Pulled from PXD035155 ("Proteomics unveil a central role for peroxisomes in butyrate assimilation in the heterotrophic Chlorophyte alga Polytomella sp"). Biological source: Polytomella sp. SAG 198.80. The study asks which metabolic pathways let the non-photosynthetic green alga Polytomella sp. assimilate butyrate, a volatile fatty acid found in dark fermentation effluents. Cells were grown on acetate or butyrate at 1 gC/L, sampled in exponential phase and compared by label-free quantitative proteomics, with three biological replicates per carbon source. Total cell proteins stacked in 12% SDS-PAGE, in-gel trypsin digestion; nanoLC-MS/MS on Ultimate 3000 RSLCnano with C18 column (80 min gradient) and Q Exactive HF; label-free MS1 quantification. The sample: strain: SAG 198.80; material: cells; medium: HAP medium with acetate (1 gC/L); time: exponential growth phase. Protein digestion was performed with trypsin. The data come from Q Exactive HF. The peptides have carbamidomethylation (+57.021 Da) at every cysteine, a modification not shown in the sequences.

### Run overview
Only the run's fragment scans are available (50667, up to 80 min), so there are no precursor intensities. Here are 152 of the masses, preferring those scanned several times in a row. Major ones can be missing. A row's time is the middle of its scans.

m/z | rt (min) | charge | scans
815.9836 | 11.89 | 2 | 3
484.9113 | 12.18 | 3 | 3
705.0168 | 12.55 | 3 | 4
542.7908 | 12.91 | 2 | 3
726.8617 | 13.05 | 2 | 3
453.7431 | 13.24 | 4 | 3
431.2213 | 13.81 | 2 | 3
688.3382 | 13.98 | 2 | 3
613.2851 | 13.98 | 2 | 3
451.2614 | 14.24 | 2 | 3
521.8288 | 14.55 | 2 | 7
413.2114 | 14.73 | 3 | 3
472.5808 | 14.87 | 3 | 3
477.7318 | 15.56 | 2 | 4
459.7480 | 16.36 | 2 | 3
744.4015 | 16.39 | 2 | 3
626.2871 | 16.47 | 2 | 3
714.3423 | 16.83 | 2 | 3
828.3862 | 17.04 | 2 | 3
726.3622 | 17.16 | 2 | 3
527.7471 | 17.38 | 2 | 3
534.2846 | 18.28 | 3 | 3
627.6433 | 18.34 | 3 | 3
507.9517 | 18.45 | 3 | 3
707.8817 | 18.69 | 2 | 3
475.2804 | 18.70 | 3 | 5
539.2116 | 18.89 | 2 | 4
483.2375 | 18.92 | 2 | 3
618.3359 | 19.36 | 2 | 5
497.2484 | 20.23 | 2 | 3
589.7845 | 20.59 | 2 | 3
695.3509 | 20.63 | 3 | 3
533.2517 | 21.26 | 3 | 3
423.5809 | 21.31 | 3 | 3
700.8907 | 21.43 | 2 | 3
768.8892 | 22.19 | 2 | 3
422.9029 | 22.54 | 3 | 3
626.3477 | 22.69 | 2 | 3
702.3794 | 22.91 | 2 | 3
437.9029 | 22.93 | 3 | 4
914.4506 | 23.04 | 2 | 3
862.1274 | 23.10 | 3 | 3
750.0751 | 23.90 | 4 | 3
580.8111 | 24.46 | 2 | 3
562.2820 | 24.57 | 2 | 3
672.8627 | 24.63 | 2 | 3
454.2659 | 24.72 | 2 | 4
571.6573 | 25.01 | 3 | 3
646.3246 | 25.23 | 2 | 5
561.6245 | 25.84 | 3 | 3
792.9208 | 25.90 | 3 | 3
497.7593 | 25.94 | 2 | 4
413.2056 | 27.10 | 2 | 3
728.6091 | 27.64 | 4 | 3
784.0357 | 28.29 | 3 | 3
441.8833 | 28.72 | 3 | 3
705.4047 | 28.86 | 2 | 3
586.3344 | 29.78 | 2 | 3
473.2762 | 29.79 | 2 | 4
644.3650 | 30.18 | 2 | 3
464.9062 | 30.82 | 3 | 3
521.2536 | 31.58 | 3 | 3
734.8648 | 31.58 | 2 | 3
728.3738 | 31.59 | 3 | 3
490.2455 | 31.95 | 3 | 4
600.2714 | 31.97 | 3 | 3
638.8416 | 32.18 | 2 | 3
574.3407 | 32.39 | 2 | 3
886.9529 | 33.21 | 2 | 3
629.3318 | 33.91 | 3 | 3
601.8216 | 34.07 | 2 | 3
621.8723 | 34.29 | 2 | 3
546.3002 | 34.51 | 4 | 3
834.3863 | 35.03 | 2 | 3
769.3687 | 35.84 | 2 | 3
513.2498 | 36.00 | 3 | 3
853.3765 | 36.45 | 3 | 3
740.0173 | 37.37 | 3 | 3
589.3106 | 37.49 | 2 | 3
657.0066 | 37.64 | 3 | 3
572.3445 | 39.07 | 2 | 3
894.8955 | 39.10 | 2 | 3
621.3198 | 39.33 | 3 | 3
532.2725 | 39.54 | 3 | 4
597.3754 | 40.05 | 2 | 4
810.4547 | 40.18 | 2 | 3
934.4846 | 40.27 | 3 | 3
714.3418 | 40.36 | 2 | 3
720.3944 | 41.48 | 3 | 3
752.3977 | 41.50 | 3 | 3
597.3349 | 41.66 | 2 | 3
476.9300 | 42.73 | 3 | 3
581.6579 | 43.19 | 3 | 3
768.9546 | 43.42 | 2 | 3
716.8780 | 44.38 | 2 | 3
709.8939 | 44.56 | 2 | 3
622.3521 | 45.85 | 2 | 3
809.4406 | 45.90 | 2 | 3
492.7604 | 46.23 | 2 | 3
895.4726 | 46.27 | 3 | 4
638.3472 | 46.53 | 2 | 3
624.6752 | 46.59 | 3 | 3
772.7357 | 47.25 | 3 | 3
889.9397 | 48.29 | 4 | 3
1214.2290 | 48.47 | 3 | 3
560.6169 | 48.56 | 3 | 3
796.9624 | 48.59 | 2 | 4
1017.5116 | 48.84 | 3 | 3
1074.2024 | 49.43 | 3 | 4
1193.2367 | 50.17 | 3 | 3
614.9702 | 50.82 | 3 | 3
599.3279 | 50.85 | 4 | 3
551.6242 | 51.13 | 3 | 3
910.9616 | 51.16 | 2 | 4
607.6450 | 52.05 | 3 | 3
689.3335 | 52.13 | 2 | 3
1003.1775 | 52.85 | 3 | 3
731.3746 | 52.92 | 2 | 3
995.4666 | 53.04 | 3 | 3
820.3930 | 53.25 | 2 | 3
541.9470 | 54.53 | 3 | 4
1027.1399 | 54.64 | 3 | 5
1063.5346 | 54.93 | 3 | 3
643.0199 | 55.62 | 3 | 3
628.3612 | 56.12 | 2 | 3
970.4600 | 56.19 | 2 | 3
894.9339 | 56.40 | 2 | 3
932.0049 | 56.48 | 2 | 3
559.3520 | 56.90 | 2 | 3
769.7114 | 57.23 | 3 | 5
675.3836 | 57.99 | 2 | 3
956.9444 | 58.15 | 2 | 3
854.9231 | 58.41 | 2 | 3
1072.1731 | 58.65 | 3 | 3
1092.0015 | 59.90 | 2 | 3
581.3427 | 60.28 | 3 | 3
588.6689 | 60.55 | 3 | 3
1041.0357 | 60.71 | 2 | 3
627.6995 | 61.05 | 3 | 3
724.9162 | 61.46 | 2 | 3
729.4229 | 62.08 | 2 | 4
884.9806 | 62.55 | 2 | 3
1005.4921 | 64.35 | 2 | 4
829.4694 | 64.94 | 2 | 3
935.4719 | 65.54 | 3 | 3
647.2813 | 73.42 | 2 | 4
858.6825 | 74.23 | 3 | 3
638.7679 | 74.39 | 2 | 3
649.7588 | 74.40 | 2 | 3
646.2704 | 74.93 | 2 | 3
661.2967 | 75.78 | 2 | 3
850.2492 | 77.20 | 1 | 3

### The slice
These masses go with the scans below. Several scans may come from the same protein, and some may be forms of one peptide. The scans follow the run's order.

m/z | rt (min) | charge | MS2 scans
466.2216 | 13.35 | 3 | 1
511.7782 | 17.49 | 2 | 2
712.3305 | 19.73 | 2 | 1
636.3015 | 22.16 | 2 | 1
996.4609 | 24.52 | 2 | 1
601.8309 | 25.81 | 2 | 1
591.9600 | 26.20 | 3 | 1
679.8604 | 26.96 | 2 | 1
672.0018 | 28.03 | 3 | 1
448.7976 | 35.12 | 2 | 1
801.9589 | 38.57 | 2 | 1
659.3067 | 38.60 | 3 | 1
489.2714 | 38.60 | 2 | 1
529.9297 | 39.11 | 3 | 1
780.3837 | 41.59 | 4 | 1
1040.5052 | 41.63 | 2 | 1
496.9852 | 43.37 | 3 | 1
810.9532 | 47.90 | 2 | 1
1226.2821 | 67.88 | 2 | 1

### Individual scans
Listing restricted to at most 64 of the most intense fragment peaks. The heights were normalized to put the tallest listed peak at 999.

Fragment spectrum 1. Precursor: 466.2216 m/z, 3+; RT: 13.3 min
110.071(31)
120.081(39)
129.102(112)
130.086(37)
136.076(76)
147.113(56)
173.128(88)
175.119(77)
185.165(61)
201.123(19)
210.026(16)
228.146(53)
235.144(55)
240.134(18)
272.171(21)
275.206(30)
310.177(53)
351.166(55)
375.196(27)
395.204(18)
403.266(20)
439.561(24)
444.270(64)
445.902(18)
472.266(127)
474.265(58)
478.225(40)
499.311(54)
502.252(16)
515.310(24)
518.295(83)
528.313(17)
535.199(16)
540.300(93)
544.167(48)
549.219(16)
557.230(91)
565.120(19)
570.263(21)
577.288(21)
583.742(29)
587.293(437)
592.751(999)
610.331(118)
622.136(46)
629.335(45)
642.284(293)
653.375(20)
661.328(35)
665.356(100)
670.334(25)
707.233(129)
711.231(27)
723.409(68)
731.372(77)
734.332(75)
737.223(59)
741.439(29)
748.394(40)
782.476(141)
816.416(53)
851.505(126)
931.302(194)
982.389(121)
Shortlist:
  LVAACEGAEVAER with a sodium ion in place of a proton (+21.982 Da); the site is not settled	0.90
Source protein: Uncharacterized protein (PPAR00522_LOCUS3456, A0A7S0UNC4, Polytomella parva)
Fragment matches: 175.119 is y_1, 185.165 is a_2, 375.196 is y_3, 474.265 is y_4, 557.230 is y_10^2, 583.742 is y_11-18^2, 592.751 is y_11^2, 642.284 is y_12^2, 731.372 is y_7

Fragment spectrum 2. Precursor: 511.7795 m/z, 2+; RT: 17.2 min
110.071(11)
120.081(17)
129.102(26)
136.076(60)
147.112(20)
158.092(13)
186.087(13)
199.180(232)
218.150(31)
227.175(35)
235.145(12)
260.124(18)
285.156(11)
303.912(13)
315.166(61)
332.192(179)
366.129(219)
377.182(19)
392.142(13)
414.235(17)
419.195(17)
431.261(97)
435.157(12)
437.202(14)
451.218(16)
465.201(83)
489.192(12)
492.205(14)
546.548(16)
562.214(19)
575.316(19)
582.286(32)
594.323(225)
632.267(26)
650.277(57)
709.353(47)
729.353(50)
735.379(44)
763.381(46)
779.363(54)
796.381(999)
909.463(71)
Shortlist:
  LISDYVNAK	0.99
Source protein: Glutathione S-transferase (PPAR00522_LOCUS2327, A0A7S0ULC7, Polytomella parva)
Fragment matches: 129.102 is y_1-18, 136.076 is imm. Y, 147.112 is y_1, 158.092 is int(NA-28), 186.087 is int(NA), 199.180 is a_2, 218.150 is y_2, 227.175 is b_2, 285.156 is int(VNA), 315.166 is y_3-17, 332.192 is y_3, 366.129 is int(SDY), 377.182 is int(YVN), 414.235 is y_4-17, 431.261 is y_4, 465.201 is int(SDYV), 492.205 is int(DYVN), 594.323 is y_5, 709.353 is y_6, 779.363 is y_7-17, 796.381 is y_7, 909.463 is y_8

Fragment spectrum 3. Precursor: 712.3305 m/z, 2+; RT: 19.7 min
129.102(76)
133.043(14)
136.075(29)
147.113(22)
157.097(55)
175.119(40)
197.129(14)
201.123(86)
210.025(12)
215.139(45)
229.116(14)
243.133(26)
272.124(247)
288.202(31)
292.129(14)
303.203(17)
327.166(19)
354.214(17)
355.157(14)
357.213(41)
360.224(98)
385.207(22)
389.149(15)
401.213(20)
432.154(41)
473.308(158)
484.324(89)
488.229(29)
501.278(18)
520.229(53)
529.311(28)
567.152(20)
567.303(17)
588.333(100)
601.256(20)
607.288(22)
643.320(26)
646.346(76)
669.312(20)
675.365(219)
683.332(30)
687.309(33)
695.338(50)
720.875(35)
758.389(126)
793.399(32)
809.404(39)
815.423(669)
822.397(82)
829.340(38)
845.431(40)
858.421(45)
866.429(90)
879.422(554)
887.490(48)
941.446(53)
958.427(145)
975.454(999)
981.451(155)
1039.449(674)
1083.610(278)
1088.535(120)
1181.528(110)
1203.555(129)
Shortlist:
  GVDICGM[+15.9949]SDLGGVK	0.99
Source protein: Uncharacterized protein (PPAR00522_LOCUS3456, A0A7S0UNC4, Polytomella parva)
Fragment matches: 129.102 is a_2, 133.043 is imm. C(cam), 147.113 is y_1, 157.097 is b_2, 272.124 is b_3, 303.203 is y_3, 357.213 is a_4, 360.224 is y_4, 385.207 is b_4, 389.149 is int(DIC), 473.308 is y_5, 488.229 is y_10-64^2, 520.229 is y_10^2, 588.333 is y_6, 675.365 is y_7, 815.423 is y_9-64, 822.397 is y_8, 879.422 is y_9, 975.454 is y_10-64, 1039.449 is y_10, 1088.535 is y_11-64

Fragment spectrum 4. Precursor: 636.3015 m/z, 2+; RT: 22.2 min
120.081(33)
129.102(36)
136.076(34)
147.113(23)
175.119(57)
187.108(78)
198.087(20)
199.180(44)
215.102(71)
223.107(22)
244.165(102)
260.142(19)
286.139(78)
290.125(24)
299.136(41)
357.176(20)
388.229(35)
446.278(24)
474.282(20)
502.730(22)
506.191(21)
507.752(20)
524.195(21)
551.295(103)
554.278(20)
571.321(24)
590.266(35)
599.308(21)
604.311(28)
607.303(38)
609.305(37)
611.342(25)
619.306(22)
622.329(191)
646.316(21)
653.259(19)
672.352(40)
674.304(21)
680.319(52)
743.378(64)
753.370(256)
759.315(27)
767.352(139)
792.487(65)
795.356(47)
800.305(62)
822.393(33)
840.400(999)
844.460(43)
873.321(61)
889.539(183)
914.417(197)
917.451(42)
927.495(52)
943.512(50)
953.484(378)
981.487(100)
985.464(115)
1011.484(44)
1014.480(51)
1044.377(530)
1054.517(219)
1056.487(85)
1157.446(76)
Shortlist:
  DVAAFSGYTDPK via the M+1 peak	0.99
Source protein: Dihydrolipoamide acetyltransferase component of pyruvate dehydrogenase complex (PPAR00522_LOCUS17639, A0A7S0VLC5, Polytomella parva)
Fragment matches: 120.081 is imm. F, 129.102 is y_1-18, 136.076 is imm. Y, 147.113 is y_1, 187.108 is a_2, 215.102 is b_2, 244.165 is y_2, 286.139 is b_3, 357.176 is b_4, 680.319 is y_6, 767.352 is y_7, 914.417 is y_8, 985.464 is y_9, 1056.487 is y_10

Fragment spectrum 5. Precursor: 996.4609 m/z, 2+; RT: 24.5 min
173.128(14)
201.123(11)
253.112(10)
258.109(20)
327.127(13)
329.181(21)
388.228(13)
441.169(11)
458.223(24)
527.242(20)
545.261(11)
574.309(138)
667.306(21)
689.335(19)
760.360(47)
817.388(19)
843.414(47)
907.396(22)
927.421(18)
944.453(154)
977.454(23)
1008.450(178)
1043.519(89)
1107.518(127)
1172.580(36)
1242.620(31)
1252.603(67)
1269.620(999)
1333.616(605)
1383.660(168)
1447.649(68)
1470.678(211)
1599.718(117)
Shortlist:
  SLQESNPEVTM[+15.9949]ADWVNR	0.99
Source protein: Uncharacterized protein (PPAR00522_LOCUS3456, A0A7S0UNC4, Polytomella parva)
Fragment matches: 173.128 is a_2, 201.123 is b_2, 329.181 is b_3, 388.228 is y_3, 458.223 is b_4, 527.242 is b_5-18, 545.261 is b_5, 574.309 is y_4, 667.306 is y_11^2, 689.335 is y_5, 760.360 is y_6, 907.396 is y_7, 944.453 is y_8-64, 1008.450 is y_8, 1043.519 is y_9-64, 1107.518 is y_9, 1269.620 is y_11-64, 1333.616 is y_11, 1383.660 is y_12-64, 1447.649 is y_12

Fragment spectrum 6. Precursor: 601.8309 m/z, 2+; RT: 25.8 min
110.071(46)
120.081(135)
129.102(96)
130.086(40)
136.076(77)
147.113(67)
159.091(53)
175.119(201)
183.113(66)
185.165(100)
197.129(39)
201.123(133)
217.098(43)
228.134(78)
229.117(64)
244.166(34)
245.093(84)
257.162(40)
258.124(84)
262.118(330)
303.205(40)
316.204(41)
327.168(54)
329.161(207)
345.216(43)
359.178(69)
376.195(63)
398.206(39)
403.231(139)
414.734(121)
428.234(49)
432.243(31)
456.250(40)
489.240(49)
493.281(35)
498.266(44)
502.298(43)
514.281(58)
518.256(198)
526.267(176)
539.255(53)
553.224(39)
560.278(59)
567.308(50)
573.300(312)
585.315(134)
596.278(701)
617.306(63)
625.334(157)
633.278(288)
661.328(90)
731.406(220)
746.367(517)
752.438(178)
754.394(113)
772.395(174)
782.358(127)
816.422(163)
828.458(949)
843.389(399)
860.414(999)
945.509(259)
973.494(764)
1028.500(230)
Shortlist:
  FNLPSAAAQVGK	0.99
Source protein: Suppressor of forked domain-containing protein (PPAR00522_LOCUS9007, A0A7S0UYL4, Polytomella parva)
Fragment matches: 120.081 is imm. F, 129.102 is y_1-18, 130.086 is y_1-17, 147.113 is y_1, 245.093 is b_2-17, 262.118 is b_2, 303.205 is y_3, 327.168 is int(PSAA), 398.206 is int(PSAAA), 414.734 is y_9^2, 502.298 is y_5, 731.406 is y_8, 754.394 is b_8-18, 772.395 is b_8, 828.458 is y_9
Likely also present: EVINLDDVER/2 at m/z 601.31, with 175.119 is y_1, 229.117 is b_2, 403.231 is y_3, 518.256 is y_4, 746.367 is y_6, 860.414 is y_7, 973.494 is y_8

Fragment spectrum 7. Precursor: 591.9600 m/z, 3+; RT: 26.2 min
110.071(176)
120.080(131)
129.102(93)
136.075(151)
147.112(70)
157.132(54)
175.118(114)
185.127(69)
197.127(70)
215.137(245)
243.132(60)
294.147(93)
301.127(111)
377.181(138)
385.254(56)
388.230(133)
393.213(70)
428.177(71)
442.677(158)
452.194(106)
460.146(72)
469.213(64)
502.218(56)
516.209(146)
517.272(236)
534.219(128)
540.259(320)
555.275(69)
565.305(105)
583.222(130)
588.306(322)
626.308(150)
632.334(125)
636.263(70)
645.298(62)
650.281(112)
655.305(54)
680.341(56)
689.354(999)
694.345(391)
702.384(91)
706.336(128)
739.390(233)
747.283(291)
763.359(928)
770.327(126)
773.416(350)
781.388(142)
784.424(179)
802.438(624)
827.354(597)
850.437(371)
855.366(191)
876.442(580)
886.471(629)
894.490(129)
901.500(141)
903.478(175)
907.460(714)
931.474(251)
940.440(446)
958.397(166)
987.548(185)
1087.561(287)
Shortlist:
  ALAGTPSDCVLTAEAAAR	0.90
Source protein: Peptidase M20 dimerisation domain-containing protein (PPAR00522_LOCUS15476, A0A7S0VFN2, Polytomella parva)
Fragment matches: 157.132 is a_2, 175.118 is y_1, 185.127 is b_2, 388.230 is y_4, 393.213 is y_8-17^2, 460.146 is int(PSDC), 517.272 is y_5, 588.306 is y_6, 689.354 is y_7, 784.424 is y_8-18, 802.438 is y_8, 855.366 is b_9-18, 901.500 is y_9

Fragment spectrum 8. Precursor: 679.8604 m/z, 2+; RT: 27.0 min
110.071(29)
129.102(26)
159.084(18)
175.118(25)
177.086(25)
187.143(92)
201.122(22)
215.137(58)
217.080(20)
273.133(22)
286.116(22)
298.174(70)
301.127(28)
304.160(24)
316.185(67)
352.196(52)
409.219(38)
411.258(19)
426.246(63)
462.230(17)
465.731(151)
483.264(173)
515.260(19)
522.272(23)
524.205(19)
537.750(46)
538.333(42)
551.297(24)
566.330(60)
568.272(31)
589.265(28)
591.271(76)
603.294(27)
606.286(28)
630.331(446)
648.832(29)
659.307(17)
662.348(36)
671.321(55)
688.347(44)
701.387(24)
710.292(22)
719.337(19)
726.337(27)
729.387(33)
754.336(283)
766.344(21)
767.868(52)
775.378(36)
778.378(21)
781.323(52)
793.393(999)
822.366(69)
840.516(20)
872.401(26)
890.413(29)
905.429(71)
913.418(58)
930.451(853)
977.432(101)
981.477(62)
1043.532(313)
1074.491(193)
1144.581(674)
Shortlist:
  TITLHYFGPPGR	0.99
Source protein: Glutathione S-transferase (PPAR00522_LOCUS2327, A0A7S0ULC7, Polytomella parva)
Fragment matches: 110.071 is imm. H, 175.118 is y_1, 187.143 is a_2, 215.137 is b_2, 273.133 is int(HY-28), 298.174 is b_3-18, 301.127 is int(HY), 316.185 is b_3, 352.196 is int(TLH), 409.219 is y_4-17, 411.258 is b_4-18, 426.246 is y_4, 465.731 is y_8^2, 483.264 is y_5, 515.260 is int(TLHY), 522.272 is y_9^2, 538.333 is a_5, 566.330 is b_5, 630.331 is y_6, 729.387 is b_6, 793.393 is y_7, 913.418 is y_8-17, 930.451 is y_8, 1043.532 is y_9, 1144.581 is y_10
Likely also present: DAKFEYPISESA/2 at m/z 678.82, with 177.086 is y_2, 462.230 is b_4, 591.271 is b_5, 603.294 is y_6, 754.336 is b_6

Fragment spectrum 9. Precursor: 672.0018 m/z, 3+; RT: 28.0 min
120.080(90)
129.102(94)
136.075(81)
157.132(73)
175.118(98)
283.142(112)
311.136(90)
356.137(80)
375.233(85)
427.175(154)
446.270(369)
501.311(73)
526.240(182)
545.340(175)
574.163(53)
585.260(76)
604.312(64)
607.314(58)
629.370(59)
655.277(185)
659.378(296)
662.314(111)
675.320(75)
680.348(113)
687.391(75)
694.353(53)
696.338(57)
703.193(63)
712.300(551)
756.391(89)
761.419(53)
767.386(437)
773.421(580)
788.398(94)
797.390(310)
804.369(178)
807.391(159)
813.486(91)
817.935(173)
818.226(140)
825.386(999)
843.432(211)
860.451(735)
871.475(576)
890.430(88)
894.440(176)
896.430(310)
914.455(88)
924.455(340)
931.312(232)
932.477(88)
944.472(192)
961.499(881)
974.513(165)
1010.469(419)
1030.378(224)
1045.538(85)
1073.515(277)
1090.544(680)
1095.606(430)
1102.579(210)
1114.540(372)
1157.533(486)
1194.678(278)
Shortlist:
  MSHAVEGLVETSNNVASLR	0.99
Source protein: Peptidase M20 dimerisation domain-containing protein (PPAR00522_LOCUS15476, A0A7S0VFN2, Polytomella parva)
Fragment matches: 175.118 is y_1, 356.137 is b_3, 375.233 is y_3, 427.175 is b_4, 446.270 is y_4, 526.240 is b_5, 545.340 is y_5, 655.277 is b_6, 659.378 is y_6, 712.300 is b_7, 756.391 is y_7-17, 773.421 is y_7, 797.390 is a_8, 825.386 is b_8, 843.432 is y_8-17, 860.451 is y_8, 924.455 is b_9, 944.472 is y_9-17, 961.499 is y_9, 1073.515 is y_10-17, 1090.544 is y_10

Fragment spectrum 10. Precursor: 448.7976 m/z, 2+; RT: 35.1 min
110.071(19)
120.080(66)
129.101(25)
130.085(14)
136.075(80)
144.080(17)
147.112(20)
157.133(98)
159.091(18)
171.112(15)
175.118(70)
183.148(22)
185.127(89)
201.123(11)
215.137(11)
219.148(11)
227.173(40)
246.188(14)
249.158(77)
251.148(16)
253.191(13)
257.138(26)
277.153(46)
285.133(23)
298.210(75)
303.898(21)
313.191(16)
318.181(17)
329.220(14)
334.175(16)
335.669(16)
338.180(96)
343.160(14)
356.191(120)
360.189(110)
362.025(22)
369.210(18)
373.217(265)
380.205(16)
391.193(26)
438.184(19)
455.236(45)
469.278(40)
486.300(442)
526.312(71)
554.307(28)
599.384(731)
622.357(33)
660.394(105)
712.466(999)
Shortlist:
  ALLLLPTR	0.99
Source protein: CCAAT-binding factor domain-containing protein (PPAR00522_LOCUS6075, A0A7S0YD13, Polytomella parva)
Fragment matches: 157.133 is a_2, 175.118 is y_1, 185.127 is b_2, 227.173 is int(LL), 298.210 is b_3, 356.191 is y_3-17, 373.217 is y_3, 469.278 is y_4-17, 486.300 is y_4, 599.384 is y_5, 712.466 is y_6

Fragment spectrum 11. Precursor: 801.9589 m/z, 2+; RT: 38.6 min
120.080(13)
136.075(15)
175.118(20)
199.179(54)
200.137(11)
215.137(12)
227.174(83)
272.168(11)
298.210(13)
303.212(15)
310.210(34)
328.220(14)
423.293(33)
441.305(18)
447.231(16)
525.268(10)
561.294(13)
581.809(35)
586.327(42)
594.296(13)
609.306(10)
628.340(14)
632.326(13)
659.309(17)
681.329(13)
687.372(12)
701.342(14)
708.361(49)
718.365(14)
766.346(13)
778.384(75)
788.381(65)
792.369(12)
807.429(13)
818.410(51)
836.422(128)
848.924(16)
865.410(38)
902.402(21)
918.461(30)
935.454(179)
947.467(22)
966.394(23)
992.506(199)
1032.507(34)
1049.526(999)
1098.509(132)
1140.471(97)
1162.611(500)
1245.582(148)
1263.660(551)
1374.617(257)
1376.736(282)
Shortlist:
  LLLTLGGVQFEEKR	0.99
Source protein: Glutathione S-transferase (PPAR00522_LOCUS2327, A0A7S0ULC7, Polytomella parva)
Fragment matches: 120.080 is imm. F, 175.118 is y_1, 199.179 is a_2, 215.137 is int(LT), 227.174 is b_2, 303.212 is y_2, 310.210 is int(LLT-18), 328.220 is int(LLT), 423.293 is b_4-18, 441.305 is b_4, 525.268 is y_9^2, 561.294 is y_4, 581.809 is y_10^2, 632.326 is y_11^2, 708.361 is y_5, 818.410 is y_6-18, 836.422 is y_6, 918.461 is y_7-17, 992.506 is y_8, 1032.507 is y_9-17, 1049.526 is y_9, 1162.611 is y_10, 1263.660 is y_11, 1376.736 is y_12

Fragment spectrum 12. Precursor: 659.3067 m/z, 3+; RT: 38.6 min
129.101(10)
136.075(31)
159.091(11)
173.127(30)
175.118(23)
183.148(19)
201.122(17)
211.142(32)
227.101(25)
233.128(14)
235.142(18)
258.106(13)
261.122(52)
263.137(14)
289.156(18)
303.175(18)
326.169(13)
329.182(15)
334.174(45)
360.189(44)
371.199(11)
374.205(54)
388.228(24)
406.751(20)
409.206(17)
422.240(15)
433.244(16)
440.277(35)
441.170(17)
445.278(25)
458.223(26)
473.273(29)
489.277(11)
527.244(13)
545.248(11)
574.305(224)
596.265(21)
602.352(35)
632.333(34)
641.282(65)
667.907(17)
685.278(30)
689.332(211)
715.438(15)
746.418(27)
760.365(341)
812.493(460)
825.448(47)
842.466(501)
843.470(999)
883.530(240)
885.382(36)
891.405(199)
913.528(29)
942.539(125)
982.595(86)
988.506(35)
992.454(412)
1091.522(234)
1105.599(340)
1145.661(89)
Compared with scan 5, the neutral mass is about 16.01 Da lighter. Shared peaks include that scan's b_2, b_3, b_4, b_5, y_3, y_4, y_5 and y_6. Moved by the same mass: scan 5's y_7 to 891.405, y_8 to 992.454, y_9 to 1091.522.
Shortlist:
  SLQESNPEVTMADWVNR	0.99
Source protein: Uncharacterized protein (PPAR00522_LOCUS3456, A0A7S0UNC4, Polytomella parva)
Fragment matches: 159.091 is imm. W, 173.127 is a_2, 175.118 is y_1, 201.122 is b_2, 289.156 is y_2, 326.169 is int(PEV), 329.182 is b_3, 371.199 is y_3-17, 388.228 is y_3, 458.223 is b_4, 527.244 is b_5-18, 545.248 is b_5, 574.305 is y_4, 641.282 is b_6-18, 689.332 is y_5, 760.365 is y_6, 885.382 is b_8, 891.405 is y_7, 992.454 is y_8, 1091.522 is y_9

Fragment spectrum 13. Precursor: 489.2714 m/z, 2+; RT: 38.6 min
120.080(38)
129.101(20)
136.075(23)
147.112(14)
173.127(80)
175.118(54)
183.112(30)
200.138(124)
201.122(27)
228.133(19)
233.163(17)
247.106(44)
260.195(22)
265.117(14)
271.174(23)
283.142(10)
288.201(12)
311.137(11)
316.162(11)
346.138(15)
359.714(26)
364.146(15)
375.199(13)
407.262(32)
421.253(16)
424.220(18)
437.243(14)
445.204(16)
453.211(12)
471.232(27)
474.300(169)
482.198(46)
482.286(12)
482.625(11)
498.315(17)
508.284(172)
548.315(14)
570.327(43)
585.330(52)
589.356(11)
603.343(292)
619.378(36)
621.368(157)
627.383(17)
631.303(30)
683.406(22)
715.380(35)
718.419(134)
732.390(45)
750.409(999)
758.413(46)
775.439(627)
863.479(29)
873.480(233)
Shortlist:
  NLFESVLR	0.99
Source protein: Suppressor of forked domain-containing protein (PPAR00522_LOCUS9007, A0A7S0UYL4, Polytomella parva)
Fragment matches: 120.080 is imm. F, 175.118 is y_1, 200.138 is a_2, 228.133 is b_2, 271.174 is y_2-17, 288.201 is y_2, 346.138 is int(FES-18), 364.146 is int(FES), 375.199 is b_3, 474.300 is y_4, 585.330 is y_5-18, 603.343 is y_5, 750.409 is y_6
Likely also present: SLGPLSFVR/2 at m/z 488.28, with 201.122 is b_2, 421.253 is y_3, 508.284 is y_4, 621.368 is y_5, 718.419 is y_6, 775.439 is y_7

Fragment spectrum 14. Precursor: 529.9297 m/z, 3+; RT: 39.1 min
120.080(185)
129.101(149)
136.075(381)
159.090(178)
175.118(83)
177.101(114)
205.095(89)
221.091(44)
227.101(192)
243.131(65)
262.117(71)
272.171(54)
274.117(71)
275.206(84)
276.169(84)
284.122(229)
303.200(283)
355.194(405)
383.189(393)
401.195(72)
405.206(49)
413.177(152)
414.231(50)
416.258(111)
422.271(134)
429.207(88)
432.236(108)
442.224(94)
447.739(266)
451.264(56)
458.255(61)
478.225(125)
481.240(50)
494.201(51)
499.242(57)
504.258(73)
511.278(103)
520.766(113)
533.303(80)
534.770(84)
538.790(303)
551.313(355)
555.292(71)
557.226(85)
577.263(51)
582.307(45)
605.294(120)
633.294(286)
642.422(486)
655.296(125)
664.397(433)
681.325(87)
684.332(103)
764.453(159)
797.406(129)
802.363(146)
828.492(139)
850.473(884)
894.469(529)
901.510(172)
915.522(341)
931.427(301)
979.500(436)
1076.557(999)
Shortlist:
  YGFGSPEWLEFKK	0.99
Source protein: Glutathione S-transferase (PPAR00522_LOCUS2327, A0A7S0ULC7, Polytomella parva)
Fragment matches: 120.080 is imm. F, 129.101 is y_1-18, 136.075 is imm. Y, 159.090 is imm. W, 221.091 is b_2, 262.117 is int(GFG), 275.206 is y_2, 413.177 is int(PEW), 422.271 is y_3, 429.207 is int(EWL), 494.201 is b_5-18, 533.303 is y_4-18, 538.790 is y_8^2, 551.313 is y_4, 582.307 is y_9^2, 664.397 is y_5, 850.473 is y_6, 979.500 is y_7, 1076.557 is y_8

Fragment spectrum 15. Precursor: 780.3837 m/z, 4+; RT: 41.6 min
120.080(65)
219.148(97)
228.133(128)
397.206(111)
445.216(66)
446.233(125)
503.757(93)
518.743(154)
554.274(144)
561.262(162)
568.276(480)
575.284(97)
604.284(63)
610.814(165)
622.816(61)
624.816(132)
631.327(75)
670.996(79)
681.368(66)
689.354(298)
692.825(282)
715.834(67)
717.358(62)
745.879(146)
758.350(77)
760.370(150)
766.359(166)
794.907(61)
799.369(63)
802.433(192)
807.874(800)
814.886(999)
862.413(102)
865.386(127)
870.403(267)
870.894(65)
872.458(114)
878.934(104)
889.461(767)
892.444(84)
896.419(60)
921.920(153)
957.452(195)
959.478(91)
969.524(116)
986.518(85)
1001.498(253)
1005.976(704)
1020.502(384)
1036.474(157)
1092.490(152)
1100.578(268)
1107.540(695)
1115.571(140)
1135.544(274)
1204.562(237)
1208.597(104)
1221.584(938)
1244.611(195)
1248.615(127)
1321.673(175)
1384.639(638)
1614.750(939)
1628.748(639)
Shortlist:
  VFEGVHLSHEIIEPFYNSMSIKDEAAR	0.99
Source protein: Glutathione S-transferase (PPAR00522_LOCUS2327, A0A7S0ULC7, Polytomella parva)
Fragment matches: 120.080 is imm. F, 219.148 is a_2, 446.233 is y_4, 503.757 is b_9^2, 554.274 is y_10^2, 561.262 is y_5, 568.276 is b_10^2, 624.816 is b_11^2, 681.368 is b_12^2, 689.354 is y_6, 692.825 is y_12^2, 745.879 is b_13^2, 766.359 is y_13^2, 802.433 is y_7, 814.886 is y_14^2, 870.403 is y_15-18^2, 870.894 is y_15-17^2, 889.461 is y_8, 1020.502 is y_9, 1107.540 is y_10, 1135.544 is b_10, 1204.562 is y_11-17, 1221.584 is y_11, 1248.615 is b_11, 1384.639 is y_12, 1628.748 is y_14

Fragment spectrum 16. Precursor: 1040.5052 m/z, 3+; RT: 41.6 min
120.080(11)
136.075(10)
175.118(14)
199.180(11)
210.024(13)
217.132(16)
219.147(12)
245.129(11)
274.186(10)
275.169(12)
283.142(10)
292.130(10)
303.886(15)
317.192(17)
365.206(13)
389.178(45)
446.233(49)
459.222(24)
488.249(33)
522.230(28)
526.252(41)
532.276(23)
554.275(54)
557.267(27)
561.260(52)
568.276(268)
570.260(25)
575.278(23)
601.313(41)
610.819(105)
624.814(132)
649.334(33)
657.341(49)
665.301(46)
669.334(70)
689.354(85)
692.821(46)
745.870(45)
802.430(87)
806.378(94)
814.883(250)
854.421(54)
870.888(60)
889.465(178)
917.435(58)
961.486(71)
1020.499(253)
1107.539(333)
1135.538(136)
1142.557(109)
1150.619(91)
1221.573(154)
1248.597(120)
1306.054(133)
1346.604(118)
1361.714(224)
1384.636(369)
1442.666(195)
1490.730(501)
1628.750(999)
Shortlist:
  VFEGVHLSHEIIEPFYNSMSIKDEAAR via the M+1 peak	0.99
Source protein: Glutathione S-transferase (PPAR00522_LOCUS2327, A0A7S0ULC7, Polytomella parva)
Fragment matches: 120.080 is imm. F, 136.075 is imm. Y, 175.118 is y_1, 217.132 is int(PF-28), 219.147 is a_2, 245.129 is int(PF), 317.192 is y_3, 446.233 is y_4, 522.230 is int(PFYN), 532.276 is b_5, 554.275 is y_10^2, 561.260 is y_5, 568.276 is b_10^2, 624.814 is b_11^2, 669.334 is b_6, 689.354 is y_6, 692.821 is y_12^2, 745.870 is b_13^2, 802.430 is y_7, 806.378 is y_14-17^2, 814.883 is y_14^2, 870.888 is y_15-17^2, 889.465 is y_8, 1020.499 is y_9, 1107.539 is y_10, 1135.538 is b_10, 1221.573 is y_11, 1361.714 is b_12, 1384.636 is y_12, 1490.730 is b_13, 1628.750 is y_14

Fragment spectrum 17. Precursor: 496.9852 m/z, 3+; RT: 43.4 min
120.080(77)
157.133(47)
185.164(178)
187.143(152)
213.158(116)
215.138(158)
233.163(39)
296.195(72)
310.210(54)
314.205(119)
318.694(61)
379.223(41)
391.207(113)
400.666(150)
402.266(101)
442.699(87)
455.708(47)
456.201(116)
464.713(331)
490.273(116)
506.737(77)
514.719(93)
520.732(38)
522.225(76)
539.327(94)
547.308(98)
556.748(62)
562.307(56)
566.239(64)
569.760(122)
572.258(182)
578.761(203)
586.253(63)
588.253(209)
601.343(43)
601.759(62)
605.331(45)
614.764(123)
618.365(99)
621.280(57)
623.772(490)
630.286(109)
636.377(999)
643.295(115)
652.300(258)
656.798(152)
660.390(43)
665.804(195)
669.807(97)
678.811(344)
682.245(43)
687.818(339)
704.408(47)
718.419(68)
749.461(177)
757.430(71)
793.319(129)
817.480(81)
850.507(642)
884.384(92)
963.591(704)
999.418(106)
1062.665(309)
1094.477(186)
Shortlist:
  VLTLVLTLPHGVVK	0.99
Source protein: Peptidase M20 dimerisation domain-containing protein (PPAR00522_LOCUS15476, A0A7S0VFN2, Polytomella parva)
Fragment matches: 185.164 is a_2, 213.158 is b_2, 296.195 is b_3-18, 314.205 is b_3, 318.694 is y_6^2, 391.207 is int(PHGV), 402.266 is y_4, 490.273 is int(PHGVV), 539.327 is y_5, 636.377 is y_6, 749.461 is y_7, 850.507 is y_8, 963.591 is y_9, 1062.665 is y_10

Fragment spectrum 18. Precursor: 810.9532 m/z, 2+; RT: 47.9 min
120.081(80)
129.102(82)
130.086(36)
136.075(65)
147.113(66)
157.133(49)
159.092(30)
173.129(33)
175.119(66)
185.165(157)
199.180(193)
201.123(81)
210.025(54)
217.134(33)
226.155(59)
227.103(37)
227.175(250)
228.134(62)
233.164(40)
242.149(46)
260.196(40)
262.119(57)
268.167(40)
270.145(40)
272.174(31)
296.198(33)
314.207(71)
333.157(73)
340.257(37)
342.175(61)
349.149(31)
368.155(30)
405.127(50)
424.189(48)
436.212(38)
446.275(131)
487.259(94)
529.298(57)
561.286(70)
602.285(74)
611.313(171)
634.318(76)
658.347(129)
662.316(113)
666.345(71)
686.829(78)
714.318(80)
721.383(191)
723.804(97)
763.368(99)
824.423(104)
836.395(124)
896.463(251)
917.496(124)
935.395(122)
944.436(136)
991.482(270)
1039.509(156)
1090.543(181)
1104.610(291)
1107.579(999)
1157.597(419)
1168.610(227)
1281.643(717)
Shortlist:
  LLLSSPNSSYLWIK	0.90
Source protein: Suppressor of forked domain-containing protein (PPAR00522_LOCUS9007, A0A7S0UYL4, Polytomella parva)
Fragment matches: 129.102 is y_1-18, 130.086 is y_1-17, 136.075 is imm. Y, 147.113 is y_1, 159.092 is imm. W, 199.180 is a_2, 227.175 is b_2, 260.196 is y_2, 296.198 is int(LLS-18), 314.207 is int(LLS), 340.257 is b_3, 446.275 is y_3, 662.316 is int(PNSSYL), 1090.543 is y_9-17, 1107.579 is y_9, 1281.643 is y_11

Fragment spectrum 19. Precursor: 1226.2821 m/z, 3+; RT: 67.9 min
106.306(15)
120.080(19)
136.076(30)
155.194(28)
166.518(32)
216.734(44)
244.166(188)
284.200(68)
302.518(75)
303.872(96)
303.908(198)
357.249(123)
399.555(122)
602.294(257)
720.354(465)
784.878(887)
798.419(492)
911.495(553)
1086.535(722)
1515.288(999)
Shortlist:
  TPFGQAPVIELDN[+0.9840]GEMIAQTAAVEAYAATMGGLLPK via the M+1 peak	0.30
  TPFGQAPVIELDNGEMIAQTAAVEAYAATMGGLLPK via the M+2 peak	0.30
The 1 Da shift has two readings: isotope or deamidation.
Source protein: Glutathione S-transferase (PPAR00522_LOCUS2327, A0A7S0ULC7, Polytomella parva), if the peptide is right
Fragment matches under the best match: 120.080 is imm. F, 136.076 is imm. Y, 244.166 is y_2, 357.249 is y_3, 602.294 is b_6, 798.419 is b_8, 911.495 is b_9

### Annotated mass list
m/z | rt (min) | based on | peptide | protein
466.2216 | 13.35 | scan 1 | LVAACEGAEVAER with a sodium ion in place of a proton (+21.982 Da) (unlocalised) | Uncharacterized protein (A0A7S0UNC4)
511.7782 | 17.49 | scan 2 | LISDYVNAK | Glutathione S-transferase (A0A7S0ULC7)
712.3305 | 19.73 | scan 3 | GVDICGM[+15.9949]SDLGGVK | Uncharacterized protein (A0A7S0UNC4)
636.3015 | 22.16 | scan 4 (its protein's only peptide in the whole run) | DVAAFSGYTDPK via the M+1 peak | Dihydrolipoamide acetyltransferase component of pyruvate dehydrogenase complex (A0A7S0VLC5) (rests on one peptide)
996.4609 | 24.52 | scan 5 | SLQESNPEVTM[+15.9949]ADWVNR | Uncharacterized protein (A0A7S0UNC4)
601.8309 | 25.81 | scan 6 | FNLPSAAAQVGK | Suppressor of forked domain-containing protein (A0A7S0UYL4)
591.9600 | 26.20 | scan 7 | ALAGTPSDCVLTAEAAAR | Peptidase M20 dimerisation domain-containing protein (A0A7S0VFN2)
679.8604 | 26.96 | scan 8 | TITLHYFGPPGR | Glutathione S-transferase (A0A7S0ULC7)
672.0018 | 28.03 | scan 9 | MSHAVEGLVETSNNVASLR | Peptidase M20 dimerisation domain-containing protein (A0A7S0VFN2)
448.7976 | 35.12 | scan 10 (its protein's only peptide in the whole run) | ALLLLPTR | CCAAT-binding factor domain-containing protein (A0A7S0YD13) (rests on one peptide)
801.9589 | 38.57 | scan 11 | LLLTLGGVQFEEKR | Glutathione S-transferase (A0A7S0ULC7)
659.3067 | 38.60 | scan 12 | SLQESNPEVTMADWVNR | Uncharacterized protein (A0A7S0UNC4)
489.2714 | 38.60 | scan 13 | NLFESVLR | Suppressor of forked domain-containing protein (A0A7S0UYL4)
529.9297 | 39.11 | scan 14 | YGFGSPEWLEFKK | Glutathione S-transferase (A0A7S0ULC7)
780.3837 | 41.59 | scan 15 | VFEGVHLSHEIIEPFYNSMSIKDEAAR | Glutathione S-transferase (A0A7S0ULC7)
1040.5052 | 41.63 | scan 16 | VFEGVHLSHEIIEPFYNSMSIKDEAAR via the M+1 peak | Glutathione S-transferase (A0A7S0ULC7)
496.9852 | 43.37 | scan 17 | VLTLVLTLPHGVVK | Peptidase M20 dimerisation domain-containing protein (A0A7S0VFN2)
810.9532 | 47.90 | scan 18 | LLLSSPNSSYLWIK | Suppressor of forked domain-containing protein (A0A7S0UYL4)
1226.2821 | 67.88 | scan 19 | TPFGQAPVIELDN[+0.9840]GEMIAQTAAVEAYAATMGGLLPK via the M+1 peak (only a guess) | Glutathione S-transferase (A0A7S0ULC7), if the peptide is right

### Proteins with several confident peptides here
- Scans 1, 3, 5 and 12: 3 peptides of Uncharacterized protein (PPAR00522_LOCUS3456, A0A7S0UNC4, Polytomella parva). These scans cover residues 18-31 and 93-122 of its 184 residues.
- Scans 2, 8, 11, 14, 15 and 16: 5 peptides of Glutathione S-transferase (PPAR00522_LOCUS2327, A0A7S0ULC7, Polytomella parva). These scans cover residues 2-13, 19-45, 90-116 and 134-142 of its 221 residues. Scan 19 may belong here too.
- Scans 6, 13 and 18: 3 peptides of Suppressor of forked domain-containing protein (PPAR00522_LOCUS9007, A0A7S0UYL4, Polytomella parva). These scans cover residues 232-245, 376-387 and 454-461 of its 553 residues.
- Scans 7, 9 and 17: 3 peptides of Peptidase M20 dimerisation domain-containing protein (PPAR00522_LOCUS15476, A0A7S0VFN2, Polytomella parva). These scans cover residues 84-134 of its 273 residues.